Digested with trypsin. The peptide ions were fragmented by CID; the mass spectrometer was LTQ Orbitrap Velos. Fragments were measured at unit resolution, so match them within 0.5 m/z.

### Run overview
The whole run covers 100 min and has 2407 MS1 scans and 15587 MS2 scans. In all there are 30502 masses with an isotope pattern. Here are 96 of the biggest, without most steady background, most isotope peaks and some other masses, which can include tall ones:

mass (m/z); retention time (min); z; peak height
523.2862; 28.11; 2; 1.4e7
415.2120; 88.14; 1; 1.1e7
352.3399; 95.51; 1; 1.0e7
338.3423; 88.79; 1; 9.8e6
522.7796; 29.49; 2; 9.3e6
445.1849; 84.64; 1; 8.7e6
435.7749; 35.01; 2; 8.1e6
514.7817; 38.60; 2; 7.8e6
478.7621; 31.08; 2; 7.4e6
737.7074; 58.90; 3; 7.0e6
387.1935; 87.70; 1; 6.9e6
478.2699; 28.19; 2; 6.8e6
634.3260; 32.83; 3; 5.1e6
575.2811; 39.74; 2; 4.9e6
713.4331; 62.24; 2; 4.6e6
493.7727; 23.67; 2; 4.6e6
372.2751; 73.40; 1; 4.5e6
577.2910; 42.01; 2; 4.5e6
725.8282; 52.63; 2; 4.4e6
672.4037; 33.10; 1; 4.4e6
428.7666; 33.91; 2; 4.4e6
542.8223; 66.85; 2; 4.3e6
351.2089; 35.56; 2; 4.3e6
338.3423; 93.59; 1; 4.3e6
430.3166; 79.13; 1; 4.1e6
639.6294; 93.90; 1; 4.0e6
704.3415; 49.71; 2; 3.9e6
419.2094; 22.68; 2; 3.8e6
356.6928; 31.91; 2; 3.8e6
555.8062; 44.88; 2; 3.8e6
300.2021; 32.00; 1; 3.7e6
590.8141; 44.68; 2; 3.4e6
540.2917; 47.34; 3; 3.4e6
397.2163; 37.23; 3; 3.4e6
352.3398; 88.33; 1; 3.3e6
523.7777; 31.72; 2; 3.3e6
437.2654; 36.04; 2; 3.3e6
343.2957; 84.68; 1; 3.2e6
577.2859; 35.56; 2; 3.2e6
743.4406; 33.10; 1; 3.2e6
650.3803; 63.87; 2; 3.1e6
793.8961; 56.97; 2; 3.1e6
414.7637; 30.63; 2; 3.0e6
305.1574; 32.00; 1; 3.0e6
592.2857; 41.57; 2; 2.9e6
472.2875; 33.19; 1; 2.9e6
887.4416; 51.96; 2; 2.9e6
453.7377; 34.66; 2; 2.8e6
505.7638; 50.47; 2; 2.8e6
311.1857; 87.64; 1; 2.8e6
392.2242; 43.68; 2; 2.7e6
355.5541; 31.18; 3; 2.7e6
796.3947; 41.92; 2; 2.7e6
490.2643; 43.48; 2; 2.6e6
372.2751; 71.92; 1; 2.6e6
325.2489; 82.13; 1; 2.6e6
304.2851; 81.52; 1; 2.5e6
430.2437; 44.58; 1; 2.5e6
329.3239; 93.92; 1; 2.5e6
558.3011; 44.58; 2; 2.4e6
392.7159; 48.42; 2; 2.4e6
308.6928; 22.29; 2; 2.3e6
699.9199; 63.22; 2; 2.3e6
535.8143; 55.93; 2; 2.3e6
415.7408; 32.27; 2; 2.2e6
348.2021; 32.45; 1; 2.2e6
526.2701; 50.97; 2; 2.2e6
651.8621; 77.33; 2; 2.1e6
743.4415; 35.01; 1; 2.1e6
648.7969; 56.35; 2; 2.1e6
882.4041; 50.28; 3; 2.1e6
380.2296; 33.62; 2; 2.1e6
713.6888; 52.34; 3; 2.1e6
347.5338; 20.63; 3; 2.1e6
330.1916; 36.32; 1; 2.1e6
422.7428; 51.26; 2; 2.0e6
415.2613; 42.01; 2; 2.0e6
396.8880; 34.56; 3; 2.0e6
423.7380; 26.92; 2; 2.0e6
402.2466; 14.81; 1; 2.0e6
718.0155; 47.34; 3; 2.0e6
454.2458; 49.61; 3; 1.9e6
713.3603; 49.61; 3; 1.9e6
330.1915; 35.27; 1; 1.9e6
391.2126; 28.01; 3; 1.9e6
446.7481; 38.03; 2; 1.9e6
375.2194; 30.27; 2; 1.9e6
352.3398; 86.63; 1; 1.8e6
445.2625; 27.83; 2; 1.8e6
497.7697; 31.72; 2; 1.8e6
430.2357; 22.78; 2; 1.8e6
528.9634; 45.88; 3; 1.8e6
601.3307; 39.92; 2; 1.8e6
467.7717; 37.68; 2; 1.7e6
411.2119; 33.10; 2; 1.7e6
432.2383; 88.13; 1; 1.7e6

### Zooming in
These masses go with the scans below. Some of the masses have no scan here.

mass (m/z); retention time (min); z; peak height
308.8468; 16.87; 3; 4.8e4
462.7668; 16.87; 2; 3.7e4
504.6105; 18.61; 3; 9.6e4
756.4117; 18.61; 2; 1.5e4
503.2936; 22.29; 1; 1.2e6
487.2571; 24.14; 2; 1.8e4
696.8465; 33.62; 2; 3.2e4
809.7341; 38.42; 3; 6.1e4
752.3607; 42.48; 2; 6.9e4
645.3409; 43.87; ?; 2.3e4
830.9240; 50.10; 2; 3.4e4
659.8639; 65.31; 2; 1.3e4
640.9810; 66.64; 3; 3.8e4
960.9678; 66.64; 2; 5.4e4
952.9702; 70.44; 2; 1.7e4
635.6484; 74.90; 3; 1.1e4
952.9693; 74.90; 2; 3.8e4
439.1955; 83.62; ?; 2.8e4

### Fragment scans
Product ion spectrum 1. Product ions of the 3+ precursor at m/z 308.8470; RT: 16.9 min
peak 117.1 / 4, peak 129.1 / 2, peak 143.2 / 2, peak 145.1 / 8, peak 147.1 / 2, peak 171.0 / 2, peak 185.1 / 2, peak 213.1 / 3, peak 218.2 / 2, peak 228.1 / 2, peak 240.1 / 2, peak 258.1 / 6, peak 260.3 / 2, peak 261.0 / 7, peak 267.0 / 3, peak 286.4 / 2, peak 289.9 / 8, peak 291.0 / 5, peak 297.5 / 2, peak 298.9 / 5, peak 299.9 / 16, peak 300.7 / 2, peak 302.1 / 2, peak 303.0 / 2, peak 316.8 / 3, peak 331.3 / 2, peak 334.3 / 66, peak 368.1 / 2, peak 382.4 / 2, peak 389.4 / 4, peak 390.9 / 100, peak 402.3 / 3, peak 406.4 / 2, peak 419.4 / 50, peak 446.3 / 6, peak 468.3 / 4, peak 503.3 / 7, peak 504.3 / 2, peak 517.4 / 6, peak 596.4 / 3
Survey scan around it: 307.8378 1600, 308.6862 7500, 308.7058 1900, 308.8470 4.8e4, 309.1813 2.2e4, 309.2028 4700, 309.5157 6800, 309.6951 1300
Top hit: SGLAQHIAK
Probability correct: 0.99
Ion assignments:
peak 117.1 / 4 a2, peak 129.1 / 2 none, peak 143.2 / 2 none, peak 145.1 / 8 b2, peak 147.1 / 2 none, peak 171.0 / 2 none, peak 185.1 / 2 none, peak 213.1 / 3 none, peak 218.2 / 2 none, peak 228.1 / 2 none, peak 240.1 / 2 b3-H2O, peak 258.1 / 6 b3, peak 260.3 / 2 none, peak 261.0 / 7 none, peak 267.0 / 3 none, peak 286.4 / 2 none, peak 289.9 / 8 none, peak 291.0 / 5 none, peak 297.5 / 2 none, peak 298.9 / 5 y5++, peak 299.9 / 16 none, peak 300.7 / 2 none, peak 302.1 / 2 none, peak 303.0 / 2 none, peak 316.8 / 3 none, peak 331.3 / 2 none, peak 334.3 / 66 y6++, peak 368.1 / 2 none, peak 382.4 / 2 none, peak 389.4 / 4 none, peak 390.9 / 100 y7++, peak 402.3 / 3 none, peak 406.4 / 2 none, peak 419.4 / 50 y8++, peak 446.3 / 6 none, peak 468.3 / 4 y4, peak 503.3 / 7 none, peak 504.3 / 2 none, peak 517.4 / 6 none, peak 596.4 / 3 y5

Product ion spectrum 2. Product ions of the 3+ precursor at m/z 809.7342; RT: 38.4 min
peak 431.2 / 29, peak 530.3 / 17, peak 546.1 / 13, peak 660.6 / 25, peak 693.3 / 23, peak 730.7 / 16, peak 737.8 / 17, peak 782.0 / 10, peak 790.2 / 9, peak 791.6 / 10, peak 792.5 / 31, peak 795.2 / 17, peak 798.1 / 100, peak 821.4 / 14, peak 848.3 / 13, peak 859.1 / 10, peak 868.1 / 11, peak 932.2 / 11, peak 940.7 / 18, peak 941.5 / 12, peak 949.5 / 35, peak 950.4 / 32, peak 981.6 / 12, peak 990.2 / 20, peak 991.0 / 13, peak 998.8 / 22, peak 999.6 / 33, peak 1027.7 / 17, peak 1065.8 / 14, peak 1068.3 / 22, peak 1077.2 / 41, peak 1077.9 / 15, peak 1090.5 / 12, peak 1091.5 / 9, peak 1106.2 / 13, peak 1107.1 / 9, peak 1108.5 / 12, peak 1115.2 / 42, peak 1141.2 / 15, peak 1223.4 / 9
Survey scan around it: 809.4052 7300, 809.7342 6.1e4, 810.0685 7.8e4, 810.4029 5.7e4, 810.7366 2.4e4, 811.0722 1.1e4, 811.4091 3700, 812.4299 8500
Top hit: VVVGEHNLNQNDGTEQYVGVQK
Probability correct: 0.99
Ion assignments:
peak 431.2 / 29 y4, peak 530.3 / 17 y5, peak 546.1 / 13 none, peak 660.6 / 25 none, peak 693.3 / 23 y6, peak 730.7 / 16 none, peak 737.8 / 17 none, peak 782.0 / 10 none, peak 790.2 / 9 y14++, peak 791.6 / 10 none, peak 792.5 / 31 none, peak 795.2 / 17 none, peak 798.1 / 100 none, peak 821.4 / 14 y7, peak 848.3 / 13 b8, peak 859.1 / 10 none, peak 868.1 / 11 b16++, peak 932.2 / 11 none, peak 940.7 / 18 none, peak 941.5 / 12 none, peak 949.5 / 35 b17++, peak 950.4 / 32 y8, peak 981.6 / 12 none, peak 990.2 / 20 none, peak 991.0 / 13 none, peak 998.8 / 22 b18++, peak 999.6 / 33 none, peak 1027.7 / 17 b19++, peak 1065.8 / 14 y19++, peak 1068.3 / 22 none, peak 1077.2 / 41 b20++, peak 1077.9 / 15 none, peak 1090.5 / 12 b10, peak 1091.5 / 9 none, peak 1106.2 / 13 none, peak 1107.1 / 9 none, peak 1108.5 / 12 y10, peak 1115.2 / 42 y20++, peak 1141.2 / 15 b21++, peak 1223.4 / 9 y11

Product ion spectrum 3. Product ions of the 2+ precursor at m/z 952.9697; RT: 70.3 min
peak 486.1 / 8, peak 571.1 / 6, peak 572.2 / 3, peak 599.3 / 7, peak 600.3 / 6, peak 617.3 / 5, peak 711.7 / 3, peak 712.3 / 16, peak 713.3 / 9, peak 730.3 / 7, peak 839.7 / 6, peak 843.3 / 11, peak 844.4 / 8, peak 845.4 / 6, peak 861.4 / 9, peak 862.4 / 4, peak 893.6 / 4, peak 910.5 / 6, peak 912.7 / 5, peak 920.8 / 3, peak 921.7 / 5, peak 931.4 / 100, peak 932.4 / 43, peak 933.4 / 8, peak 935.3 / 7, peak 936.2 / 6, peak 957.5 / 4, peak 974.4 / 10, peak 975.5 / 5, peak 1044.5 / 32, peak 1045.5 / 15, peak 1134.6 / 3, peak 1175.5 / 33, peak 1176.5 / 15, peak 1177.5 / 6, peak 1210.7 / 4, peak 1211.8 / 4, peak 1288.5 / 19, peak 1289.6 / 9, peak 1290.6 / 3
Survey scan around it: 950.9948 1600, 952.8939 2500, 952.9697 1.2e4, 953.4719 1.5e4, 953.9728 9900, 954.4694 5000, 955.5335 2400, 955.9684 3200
Top hit: ELNM[Oxidation]IIMLPDENTDLK
Probability correct: 0.90
Ion assignments:
peak 486.1 / 8 b4-H2O, peak 571.1 / 6 none, peak 572.2 / 3 none, peak 599.3 / 7 b5-H2O, peak 600.3 / 6 none, peak 617.3 / 5 b5, peak 711.7 / 3 none, peak 712.3 / 16 b6-H2O, peak 713.3 / 9 none, peak 730.3 / 7 b6, peak 839.7 / 6 none, peak 843.3 / 11 b7-H2O, peak 844.4 / 8 none, peak 845.4 / 6 none, peak 861.4 / 9 b7, peak 862.4 / 4 b7 isotope, peak 893.6 / 4 none, peak 910.5 / 6 none, peak 912.7 / 5 none, peak 920.8 / 3 none, peak 921.7 / 5 none, peak 931.4 / 100 y8, peak 932.4 / 43 y8 isotope, peak 933.4 / 8 none, peak 935.3 / 7 none, peak 936.2 / 6 none, peak 957.5 / 4 b8-NH3, peak 974.4 / 10 b8, peak 975.5 / 5 b8 isotope, peak 1044.5 / 32 y9, peak 1045.5 / 15 y9 isotope, peak 1134.6 / 3 none, peak 1175.5 / 33 y10, peak 1176.5 / 15 y10 isotope, peak 1177.5 / 6 none, peak 1210.7 / 4 none, peak 1211.8 / 4 none, peak 1288.5 / 19 y11, peak 1289.6 / 9 y11 isotope, peak 1290.6 / 3 none

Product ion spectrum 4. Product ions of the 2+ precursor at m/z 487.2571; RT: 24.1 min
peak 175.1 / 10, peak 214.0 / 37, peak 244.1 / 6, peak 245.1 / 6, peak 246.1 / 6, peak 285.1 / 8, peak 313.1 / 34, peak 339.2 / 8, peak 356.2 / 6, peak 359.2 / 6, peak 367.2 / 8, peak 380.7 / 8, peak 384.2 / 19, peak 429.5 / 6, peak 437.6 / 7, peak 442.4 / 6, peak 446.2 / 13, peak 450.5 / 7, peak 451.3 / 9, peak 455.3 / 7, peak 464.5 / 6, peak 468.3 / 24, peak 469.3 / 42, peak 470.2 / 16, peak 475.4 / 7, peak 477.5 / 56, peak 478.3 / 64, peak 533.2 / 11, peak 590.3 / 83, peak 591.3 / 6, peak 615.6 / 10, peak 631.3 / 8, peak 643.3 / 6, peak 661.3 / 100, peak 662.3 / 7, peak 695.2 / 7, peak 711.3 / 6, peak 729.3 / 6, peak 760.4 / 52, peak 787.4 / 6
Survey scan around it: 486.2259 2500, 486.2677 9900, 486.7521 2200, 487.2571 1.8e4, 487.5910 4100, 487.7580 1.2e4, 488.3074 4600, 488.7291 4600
Top hit: VNVAGSN[Deamidated]GVR
Probability correct: 0.95
Ion assignments:
peak 175.1 / 10 y1, peak 214.0 / 37 b2, peak 244.1 / 6 none, peak 245.1 / 6 none, peak 246.1 / 6 none, peak 285.1 / 8 a3, peak 313.1 / 34 b3, peak 339.2 / 8 none, peak 356.2 / 6 a4, peak 359.2 / 6 none, peak 367.2 / 8 b4-NH3, peak 380.7 / 8 y8++, peak 384.2 / 19 b4, peak 429.5 / 6 none, peak 437.6 / 7 none, peak 442.4 / 6 none, peak 446.2 / 13 y4, peak 450.5 / 7 none, peak 451.3 / 9 none, peak 455.3 / 7 none, peak 464.5 / 6 none, peak 468.3 / 24 none, peak 469.3 / 42 none, peak 470.2 / 16 none, peak 475.4 / 7 none, peak 477.5 / 56 none, peak 478.3 / 64 p-H2O++, peak 533.2 / 11 y5, peak 590.3 / 83 y6, peak 591.3 / 6 y6 isotope, peak 615.6 / 10 none, peak 631.3 / 8 none, peak 643.3 / 6 none, peak 661.3 / 100 y7, peak 662.3 / 7 y7 isotope, peak 695.2 / 7 none, peak 711.3 / 6 none, peak 729.3 / 6 none, peak 760.4 / 52 y8, peak 787.4 / 6 none

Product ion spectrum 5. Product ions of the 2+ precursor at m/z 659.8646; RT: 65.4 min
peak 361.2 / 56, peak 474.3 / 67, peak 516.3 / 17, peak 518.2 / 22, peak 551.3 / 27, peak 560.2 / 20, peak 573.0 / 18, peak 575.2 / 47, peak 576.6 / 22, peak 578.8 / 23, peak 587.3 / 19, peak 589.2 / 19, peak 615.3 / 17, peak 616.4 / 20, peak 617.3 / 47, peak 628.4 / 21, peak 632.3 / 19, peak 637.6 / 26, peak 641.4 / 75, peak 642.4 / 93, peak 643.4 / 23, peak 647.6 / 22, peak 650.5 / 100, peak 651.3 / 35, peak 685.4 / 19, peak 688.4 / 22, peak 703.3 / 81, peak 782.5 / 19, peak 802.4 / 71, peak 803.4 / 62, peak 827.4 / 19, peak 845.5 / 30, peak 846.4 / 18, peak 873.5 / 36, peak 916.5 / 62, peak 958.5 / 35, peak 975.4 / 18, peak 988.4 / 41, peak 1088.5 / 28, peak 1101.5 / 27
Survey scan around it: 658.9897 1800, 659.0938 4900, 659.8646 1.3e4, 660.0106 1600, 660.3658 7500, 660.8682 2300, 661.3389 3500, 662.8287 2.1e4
Top hit: SSEVLDTLISVR
Probability correct: 0.99
Ion assignments:
peak 361.2 / 56 y3, peak 474.3 / 67 y4, peak 516.3 / 17 b5, peak 518.2 / 22 none, peak 551.3 / 27 none, peak 560.2 / 20 none, peak 573.0 / 18 y10++, peak 575.2 / 47 none, peak 576.6 / 22 none, peak 578.8 / 23 none, peak 587.3 / 19 y5, peak 589.2 / 19 none, peak 615.3 / 17 none, peak 616.4 / 20 y11++, peak 617.3 / 47 none, peak 628.4 / 21 none, peak 632.3 / 19 none, peak 637.6 / 26 none, peak 641.4 / 75 none, peak 642.4 / 93 none, peak 643.4 / 23 none, peak 647.6 / 22 none, peak 650.5 / 100 p-H2O++, peak 651.3 / 35 none, peak 685.4 / 19 none, peak 688.4 / 22 y6, peak 703.3 / 81 none, peak 782.5 / 19 none, peak 802.4 / 71 none, peak 803.4 / 62 y7, peak 827.4 / 19 b8-H2O, peak 845.5 / 30 b8, peak 846.4 / 18 b8 isotope, peak 873.5 / 36 none, peak 916.5 / 62 y8, peak 958.5 / 35 b9, peak 975.4 / 18 none, peak 988.4 / 41 none, peak 1088.5 / 28 none, peak 1101.5 / 27 none

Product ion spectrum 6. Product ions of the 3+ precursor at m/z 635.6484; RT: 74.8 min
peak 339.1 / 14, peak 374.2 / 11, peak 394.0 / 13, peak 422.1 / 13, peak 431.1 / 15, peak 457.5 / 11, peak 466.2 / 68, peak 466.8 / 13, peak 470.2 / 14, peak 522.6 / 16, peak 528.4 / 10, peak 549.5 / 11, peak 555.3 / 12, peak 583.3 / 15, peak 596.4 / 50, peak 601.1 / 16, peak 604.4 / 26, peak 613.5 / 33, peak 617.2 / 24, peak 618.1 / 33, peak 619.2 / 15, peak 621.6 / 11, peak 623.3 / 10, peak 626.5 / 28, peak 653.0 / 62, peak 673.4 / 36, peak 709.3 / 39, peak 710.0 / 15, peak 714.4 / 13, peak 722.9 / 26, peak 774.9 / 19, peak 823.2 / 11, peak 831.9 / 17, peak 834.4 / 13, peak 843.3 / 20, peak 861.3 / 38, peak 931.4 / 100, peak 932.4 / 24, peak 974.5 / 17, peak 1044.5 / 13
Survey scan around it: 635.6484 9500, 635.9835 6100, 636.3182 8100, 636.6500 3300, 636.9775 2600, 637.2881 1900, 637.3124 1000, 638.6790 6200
Same neutral mass as scan 3, at another charge, but 5 min later. A modification may sit on another residue here, which would move the fragments between the two sites. The peaks in common include that scan's b7, b8, y8 and y9.
Top hit: ELNMIIM[Oxidation]LPDENTDLK
Probability correct: 0.99
Ion assignments:
peak 339.1 / 14 b3-H2O, peak 374.2 / 11 none, peak 394.0 / 13 none, peak 422.1 / 13 none, peak 431.1 / 15 none, peak 457.5 / 11 none, peak 466.2 / 68 y8++, peak 466.8 / 13 none, peak 470.2 / 14 b4-H2O, peak 522.6 / 16 y9++, peak 528.4 / 10 none, peak 549.5 / 11 none, peak 555.3 / 12 none, peak 583.3 / 15 b5-H2O, peak 596.4 / 50 y10++, peak 601.1 / 16 b5, peak 604.4 / 26 none, peak 613.5 / 33 none, peak 617.2 / 24 none, peak 618.1 / 33 none, peak 619.2 / 15 none, peak 621.6 / 11 none, peak 623.3 / 10 none, peak 626.5 / 28 none, peak 653.0 / 62 y11++, peak 673.4 / 36 none, peak 709.3 / 39 y12++, peak 710.0 / 15 none, peak 714.4 / 13 b6, peak 722.9 / 26 none, peak 774.9 / 19 y13++, peak 823.2 / 11 none, peak 831.9 / 17 y14++, peak 834.4 / 13 y7, peak 843.3 / 20 b7-H2O, peak 861.3 / 38 b7, peak 931.4 / 100 y8, peak 932.4 / 24 y8 isotope, peak 974.5 / 17 b8, peak 1044.5 / 13 y9

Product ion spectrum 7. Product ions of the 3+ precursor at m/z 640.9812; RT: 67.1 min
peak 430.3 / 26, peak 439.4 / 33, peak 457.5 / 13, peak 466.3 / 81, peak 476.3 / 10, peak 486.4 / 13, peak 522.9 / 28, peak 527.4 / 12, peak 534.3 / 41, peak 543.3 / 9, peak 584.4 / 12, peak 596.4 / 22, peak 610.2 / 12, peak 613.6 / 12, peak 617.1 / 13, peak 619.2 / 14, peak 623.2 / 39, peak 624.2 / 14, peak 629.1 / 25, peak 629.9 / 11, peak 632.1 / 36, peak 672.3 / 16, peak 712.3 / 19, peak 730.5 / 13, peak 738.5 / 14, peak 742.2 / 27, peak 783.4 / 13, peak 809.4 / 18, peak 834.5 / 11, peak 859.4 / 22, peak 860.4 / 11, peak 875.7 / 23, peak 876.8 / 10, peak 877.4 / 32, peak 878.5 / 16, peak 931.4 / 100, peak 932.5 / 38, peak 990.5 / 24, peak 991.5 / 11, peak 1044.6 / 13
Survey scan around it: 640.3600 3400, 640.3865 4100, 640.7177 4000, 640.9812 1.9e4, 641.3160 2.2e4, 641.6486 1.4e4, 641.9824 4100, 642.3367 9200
Against scan 3, the neutral mass is about 16.00 Da heavier. Recurring here: that scan's b5, b6, y8 and y9. Shifted by that mass: that scan's b7 to 877.4, b8 to 990.5.
Top hit: ELNM[Oxidation]IIM[Oxidation]LPDENTDLK
Probability correct: 0.90
Ion assignments:
peak 430.3 / 26 none, peak 439.4 / 33 b7++, peak 457.5 / 13 none, peak 466.3 / 81 y8++, peak 476.3 / 10 y4, peak 486.4 / 13 none, peak 522.9 / 28 y9++, peak 527.4 / 12 none, peak 534.3 / 41 none, peak 543.3 / 9 none, peak 584.4 / 12 none, peak 596.4 / 22 y10++, peak 610.2 / 12 none, peak 613.6 / 12 none, peak 617.1 / 13 b5, peak 619.2 / 14 none, peak 623.2 / 39 none, peak 624.2 / 14 none, peak 629.1 / 25 none, peak 629.9 / 11 none, peak 632.1 / 36 none, peak 672.3 / 16 none, peak 712.3 / 19 b6-H2O, peak 730.5 / 13 b6, peak 738.5 / 14 none, peak 742.2 / 27 none, peak 783.4 / 13 y13++, peak 809.4 / 18 none, peak 834.5 / 11 y7, peak 859.4 / 22 b7-H2O, peak 860.4 / 11 none, peak 875.7 / 23 none, peak 876.8 / 10 none, peak 877.4 / 32 b7, peak 878.5 / 16 b7 isotope, peak 931.4 / 100 y8, peak 932.5 / 38 y8 isotope, peak 990.5 / 24 b8, peak 991.5 / 11 b8 isotope, peak 1044.6 / 13 y9

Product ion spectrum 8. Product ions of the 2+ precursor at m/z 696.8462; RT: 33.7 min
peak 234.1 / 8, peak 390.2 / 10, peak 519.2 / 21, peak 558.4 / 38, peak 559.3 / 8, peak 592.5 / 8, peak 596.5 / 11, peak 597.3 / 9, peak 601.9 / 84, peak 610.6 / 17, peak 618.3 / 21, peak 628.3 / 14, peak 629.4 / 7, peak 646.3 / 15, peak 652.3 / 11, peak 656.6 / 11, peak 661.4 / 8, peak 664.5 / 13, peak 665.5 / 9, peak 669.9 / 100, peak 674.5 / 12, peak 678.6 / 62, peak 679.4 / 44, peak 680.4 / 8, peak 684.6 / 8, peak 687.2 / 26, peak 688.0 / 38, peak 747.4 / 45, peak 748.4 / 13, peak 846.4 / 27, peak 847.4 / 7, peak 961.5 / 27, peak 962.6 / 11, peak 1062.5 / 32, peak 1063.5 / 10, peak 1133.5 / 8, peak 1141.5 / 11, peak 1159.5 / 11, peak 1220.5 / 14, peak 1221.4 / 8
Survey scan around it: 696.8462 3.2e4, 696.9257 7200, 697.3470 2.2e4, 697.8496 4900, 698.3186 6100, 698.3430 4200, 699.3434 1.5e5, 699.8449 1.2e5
Top hit: ATSATDVEVEGVSK
Probability correct: 0.99
Ion assignments:
peak 234.1 / 8 y2, peak 390.2 / 10 y4, peak 519.2 / 21 y5, peak 558.4 / 38 y11-H2O++, peak 559.3 / 8 none, peak 592.5 / 8 none, peak 596.5 / 11 none, peak 597.3 / 9 none, peak 601.9 / 84 y12-H2O++, peak 610.6 / 17 none, peak 618.3 / 21 y6, peak 628.3 / 14 b7-H2O, peak 629.4 / 7 b7-H2O isotope, peak 646.3 / 15 b7, peak 652.3 / 11 y13-H2O++, peak 656.6 / 11 none, peak 661.4 / 8 y13++, peak 664.5 / 13 none, peak 665.5 / 9 none, peak 669.9 / 100 none, peak 674.5 / 12 none, peak 678.6 / 62 none, peak 679.4 / 44 none, peak 680.4 / 8 none, peak 684.6 / 8 none, peak 687.2 / 26 none, peak 688.0 / 38 p-H2O++, peak 747.4 / 45 y7, peak 748.4 / 13 y7 isotope, peak 846.4 / 27 y8, peak 847.4 / 7 y8 isotope, peak 961.5 / 27 y9, peak 962.6 / 11 y9 isotope, peak 1062.5 / 32 y10, peak 1063.5 / 10 y10 isotope, peak 1133.5 / 8 y11, peak 1141.5 / 11 b12-H2O, peak 1159.5 / 11 b12, peak 1220.5 / 14 y12, peak 1221.4 / 8 y12 isotope

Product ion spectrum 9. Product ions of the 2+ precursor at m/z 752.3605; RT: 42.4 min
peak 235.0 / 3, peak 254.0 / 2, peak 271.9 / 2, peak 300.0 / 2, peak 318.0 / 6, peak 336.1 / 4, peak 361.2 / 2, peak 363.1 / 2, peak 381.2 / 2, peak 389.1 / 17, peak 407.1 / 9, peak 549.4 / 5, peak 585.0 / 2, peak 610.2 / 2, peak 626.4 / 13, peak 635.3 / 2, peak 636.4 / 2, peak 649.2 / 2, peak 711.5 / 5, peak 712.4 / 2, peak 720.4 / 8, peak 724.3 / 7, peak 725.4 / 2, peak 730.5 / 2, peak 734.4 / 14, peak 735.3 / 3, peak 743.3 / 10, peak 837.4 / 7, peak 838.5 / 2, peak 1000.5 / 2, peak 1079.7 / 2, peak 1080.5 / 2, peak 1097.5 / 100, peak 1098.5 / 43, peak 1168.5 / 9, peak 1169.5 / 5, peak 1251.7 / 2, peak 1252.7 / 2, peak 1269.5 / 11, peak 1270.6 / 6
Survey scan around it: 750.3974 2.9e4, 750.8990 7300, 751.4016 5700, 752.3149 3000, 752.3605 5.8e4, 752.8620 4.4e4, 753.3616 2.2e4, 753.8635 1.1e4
Top hit: SM[Oxidation]TAPYLNTQSFK
Probability correct: 0.99
Ion assignments:
peak 235.0 / 3 b2, peak 254.0 / 2 none, peak 271.9 / 2 none, peak 300.0 / 2 none, peak 318.0 / 6 b3-H2O, peak 336.1 / 4 b3, peak 361.2 / 2 none, peak 363.1 / 2 y3-H2O, peak 381.2 / 2 y3, peak 389.1 / 17 b4-H2O, peak 407.1 / 9 b4, peak 549.4 / 5 y9++, peak 585.0 / 2 none, peak 610.2 / 2 y5, peak 626.4 / 13 y11-H2O++, peak 635.3 / 2 none, peak 636.4 / 2 none, peak 649.2 / 2 b6-H2O, peak 711.5 / 5 none, peak 712.4 / 2 none, peak 720.4 / 8 none, peak 724.3 / 7 y6, peak 725.4 / 2 y6 isotope, peak 730.5 / 2 none, peak 734.4 / 14 none, peak 735.3 / 3 none, peak 743.3 / 10 p-H2O++, peak 837.4 / 7 y7, peak 838.5 / 2 y7 isotope, peak 1000.5 / 2 y8, peak 1079.7 / 2 none, peak 1080.5 / 2 y9-NH3, peak 1097.5 / 100 y9, peak 1098.5 / 43 y9 isotope, peak 1168.5 / 9 y10, peak 1169.5 / 5 y10 isotope, peak 1251.7 / 2 none, peak 1252.7 / 2 none, peak 1269.5 / 11 y11, peak 1270.6 / 6 y11 isotope

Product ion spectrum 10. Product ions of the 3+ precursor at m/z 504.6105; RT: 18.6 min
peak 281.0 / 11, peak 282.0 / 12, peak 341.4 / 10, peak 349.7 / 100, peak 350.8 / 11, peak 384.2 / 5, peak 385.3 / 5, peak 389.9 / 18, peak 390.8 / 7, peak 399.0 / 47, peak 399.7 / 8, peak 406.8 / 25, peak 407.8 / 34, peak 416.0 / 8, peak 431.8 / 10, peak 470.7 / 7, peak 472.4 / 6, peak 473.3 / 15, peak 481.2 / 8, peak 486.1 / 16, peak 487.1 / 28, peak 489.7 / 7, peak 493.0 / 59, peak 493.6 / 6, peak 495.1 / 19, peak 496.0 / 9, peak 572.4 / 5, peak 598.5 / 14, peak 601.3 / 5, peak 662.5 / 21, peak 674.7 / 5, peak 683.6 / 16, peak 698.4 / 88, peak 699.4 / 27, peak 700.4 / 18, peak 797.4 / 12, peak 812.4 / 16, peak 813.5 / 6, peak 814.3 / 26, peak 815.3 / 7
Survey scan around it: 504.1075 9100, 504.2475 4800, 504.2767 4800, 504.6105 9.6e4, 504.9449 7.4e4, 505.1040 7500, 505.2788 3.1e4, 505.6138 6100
Top hit: STKPSAQNPQGGIVK
Probability correct: 0.99
Ion assignments:
peak 281.0 / 11 none, peak 282.0 / 12 none, peak 341.4 / 10 none, peak 349.7 / 100 y7++, peak 350.8 / 11 none, peak 384.2 / 5 none, peak 385.3 / 5 none, peak 389.9 / 18 none, peak 390.8 / 7 none, peak 399.0 / 47 none, peak 399.7 / 8 none, peak 406.8 / 25 y8++, peak 407.8 / 34 b8++, peak 416.0 / 8 none, peak 431.8 / 10 none, peak 470.7 / 7 y9++, peak 472.4 / 6 none, peak 473.3 / 15 y5, peak 481.2 / 8 none, peak 486.1 / 16 none, peak 487.1 / 28 none, peak 489.7 / 7 none, peak 493.0 / 59 none, peak 493.6 / 6 none, peak 495.1 / 19 none, peak 496.0 / 9 none, peak 572.4 / 5 b6, peak 598.5 / 14 y12++, peak 601.3 / 5 y6, peak 662.5 / 21 y13++, peak 674.7 / 5 none, peak 683.6 / 16 b14++, peak 698.4 / 88 y7, peak 699.4 / 27 y7 isotope, peak 700.4 / 18 none, peak 797.4 / 12 b8-NH3, peak 812.4 / 16 y8, peak 813.5 / 6 y8 isotope, peak 814.3 / 26 b8, peak 815.3 / 7 b8 isotope

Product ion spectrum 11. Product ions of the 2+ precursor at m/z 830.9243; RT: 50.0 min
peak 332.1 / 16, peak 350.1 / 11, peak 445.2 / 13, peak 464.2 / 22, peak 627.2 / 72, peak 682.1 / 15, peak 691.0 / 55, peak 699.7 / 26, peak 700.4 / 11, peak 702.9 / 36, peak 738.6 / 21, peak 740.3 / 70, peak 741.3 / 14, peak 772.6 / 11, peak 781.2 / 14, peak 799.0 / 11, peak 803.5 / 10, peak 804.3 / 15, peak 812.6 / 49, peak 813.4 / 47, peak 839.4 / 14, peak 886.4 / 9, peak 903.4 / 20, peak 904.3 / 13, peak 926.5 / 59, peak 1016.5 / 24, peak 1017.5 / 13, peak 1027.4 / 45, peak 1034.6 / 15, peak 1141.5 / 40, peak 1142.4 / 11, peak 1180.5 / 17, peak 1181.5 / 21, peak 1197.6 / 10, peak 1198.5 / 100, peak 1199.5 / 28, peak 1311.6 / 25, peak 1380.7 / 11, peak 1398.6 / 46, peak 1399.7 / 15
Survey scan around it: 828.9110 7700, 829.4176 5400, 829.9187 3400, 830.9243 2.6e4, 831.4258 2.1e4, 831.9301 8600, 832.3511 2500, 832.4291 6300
Top hit: VYSLGNTSVIYTESK
Probability correct: 0.99
Ion assignments:
peak 332.1 / 16 b3-H2O, peak 350.1 / 11 b3, peak 445.2 / 13 b4-H2O, peak 464.2 / 22 y4, peak 627.2 / 72 y5, peak 682.1 / 15 none, peak 691.0 / 55 y13-H2O++, peak 699.7 / 26 y13++, peak 700.4 / 11 none, peak 702.9 / 36 none, peak 738.6 / 21 none, peak 740.3 / 70 y6, peak 741.3 / 14 y6 isotope, peak 772.6 / 11 none, peak 781.2 / 14 y14++, peak 799.0 / 11 none, peak 803.5 / 10 none, peak 804.3 / 15 b8-H2O, peak 812.6 / 49 none, peak 813.4 / 47 none, peak 839.4 / 14 y7, peak 886.4 / 9 none, peak 903.4 / 20 b9-H2O, peak 904.3 / 13 none, peak 926.5 / 59 y8, peak 1016.5 / 24 b10-H2O, peak 1017.5 / 13 none, peak 1027.4 / 45 y9, peak 1034.6 / 15 b10, peak 1141.5 / 40 y10, peak 1142.4 / 11 y10 isotope, peak 1180.5 / 17 b11-NH3 or y11-H2O, peak 1181.5 / 21 y11-NH3, peak 1197.6 / 10 b11, peak 1198.5 / 100 y11, peak 1199.5 / 28 y11 isotope, peak 1311.6 / 25 y12, peak 1380.7 / 11 y13-H2O, peak 1398.6 / 46 y13, peak 1399.7 / 15 y13 isotope

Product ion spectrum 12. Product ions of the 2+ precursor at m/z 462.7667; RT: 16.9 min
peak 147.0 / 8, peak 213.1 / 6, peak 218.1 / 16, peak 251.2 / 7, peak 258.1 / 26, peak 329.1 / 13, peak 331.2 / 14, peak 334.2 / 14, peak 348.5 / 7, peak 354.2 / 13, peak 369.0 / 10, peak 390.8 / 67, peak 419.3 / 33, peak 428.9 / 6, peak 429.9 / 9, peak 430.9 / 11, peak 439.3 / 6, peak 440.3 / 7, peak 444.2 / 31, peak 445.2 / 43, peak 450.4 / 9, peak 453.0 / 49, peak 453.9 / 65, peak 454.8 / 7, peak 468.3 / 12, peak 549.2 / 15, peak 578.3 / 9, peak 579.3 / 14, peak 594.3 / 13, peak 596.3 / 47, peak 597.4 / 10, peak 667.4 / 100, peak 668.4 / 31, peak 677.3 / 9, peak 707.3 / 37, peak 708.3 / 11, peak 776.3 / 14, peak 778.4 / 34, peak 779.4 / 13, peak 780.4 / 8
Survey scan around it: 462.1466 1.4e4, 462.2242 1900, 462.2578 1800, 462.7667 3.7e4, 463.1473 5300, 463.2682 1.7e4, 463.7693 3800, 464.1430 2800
Same neutral mass as scan 1, in a different charge state and at about the same time. The peaks in common include that scan's b3, y4, y5, y6++, y7++ and y8++.
Top hit: SGLAQHIAK
Probability correct: 0.99
Ion assignments:
peak 147.0 / 8 y1, peak 213.1 / 6 none, peak 218.1 / 16 y2, peak 251.2 / 7 none, peak 258.1 / 26 b3, peak 329.1 / 13 b4, peak 331.2 / 14 y3, peak 334.2 / 14 y6++, peak 348.5 / 7 none, peak 354.2 / 13 b7++, peak 369.0 / 10 none, peak 390.8 / 67 y7++, peak 419.3 / 33 y8++, peak 428.9 / 6 none, peak 429.9 / 9 none, peak 430.9 / 11 none, peak 439.3 / 6 b5-H2O, peak 440.3 / 7 b5-NH3, peak 444.2 / 31 none, peak 445.2 / 43 none, peak 450.4 / 9 none, peak 453.0 / 49 none, peak 453.9 / 65 p-H2O++, peak 454.8 / 7 none, peak 468.3 / 12 y4, peak 549.2 / 15 none, peak 578.3 / 9 y5-H2O, peak 579.3 / 14 y5-NH3, peak 594.3 / 13 b6, peak 596.3 / 47 y5, peak 597.4 / 10 y5 isotope, peak 667.4 / 100 y6, peak 668.4 / 31 y6 isotope, peak 677.3 / 9 none, peak 707.3 / 37 b7, peak 708.3 / 11 b7 isotope, peak 776.3 / 14 none, peak 778.4 / 34 b8, peak 779.4 / 13 b8 isotope, peak 780.4 / 8 y7

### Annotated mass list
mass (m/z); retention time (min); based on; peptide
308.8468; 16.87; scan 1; SGLAQHIAK
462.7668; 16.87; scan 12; SGLAQHIAK
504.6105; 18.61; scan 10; STKPSAQNPQGGIVK
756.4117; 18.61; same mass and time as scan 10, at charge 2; STKPSAQNPQGGIVK
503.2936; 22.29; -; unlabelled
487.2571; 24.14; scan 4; VNVAGSN[Deamidated]GVR
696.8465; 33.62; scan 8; ATSATDVEVEGVSK
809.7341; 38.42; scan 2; VVVGEHNLNQNDGTEQYVGVQK
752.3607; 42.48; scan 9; SM[Oxidation]TAPYLNTQSFK
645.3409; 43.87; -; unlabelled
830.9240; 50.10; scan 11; VYSLGNTSVIYTESK
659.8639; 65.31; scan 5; SSEVLDTLISVR
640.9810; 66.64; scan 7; ELNM[Oxidation]IIM[Oxidation]LPDENTDLK
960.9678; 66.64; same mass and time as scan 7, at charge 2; ELNM[Oxidation]IIM[Oxidation]LPDENTDLK
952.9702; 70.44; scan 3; ELNM[Oxidation]IIMLPDENTDLK
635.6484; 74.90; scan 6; ELNMIIM[Oxidation]LPDENTDLK
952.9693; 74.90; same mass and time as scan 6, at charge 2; ELNMIIM[Oxidation]LPDENTDLK
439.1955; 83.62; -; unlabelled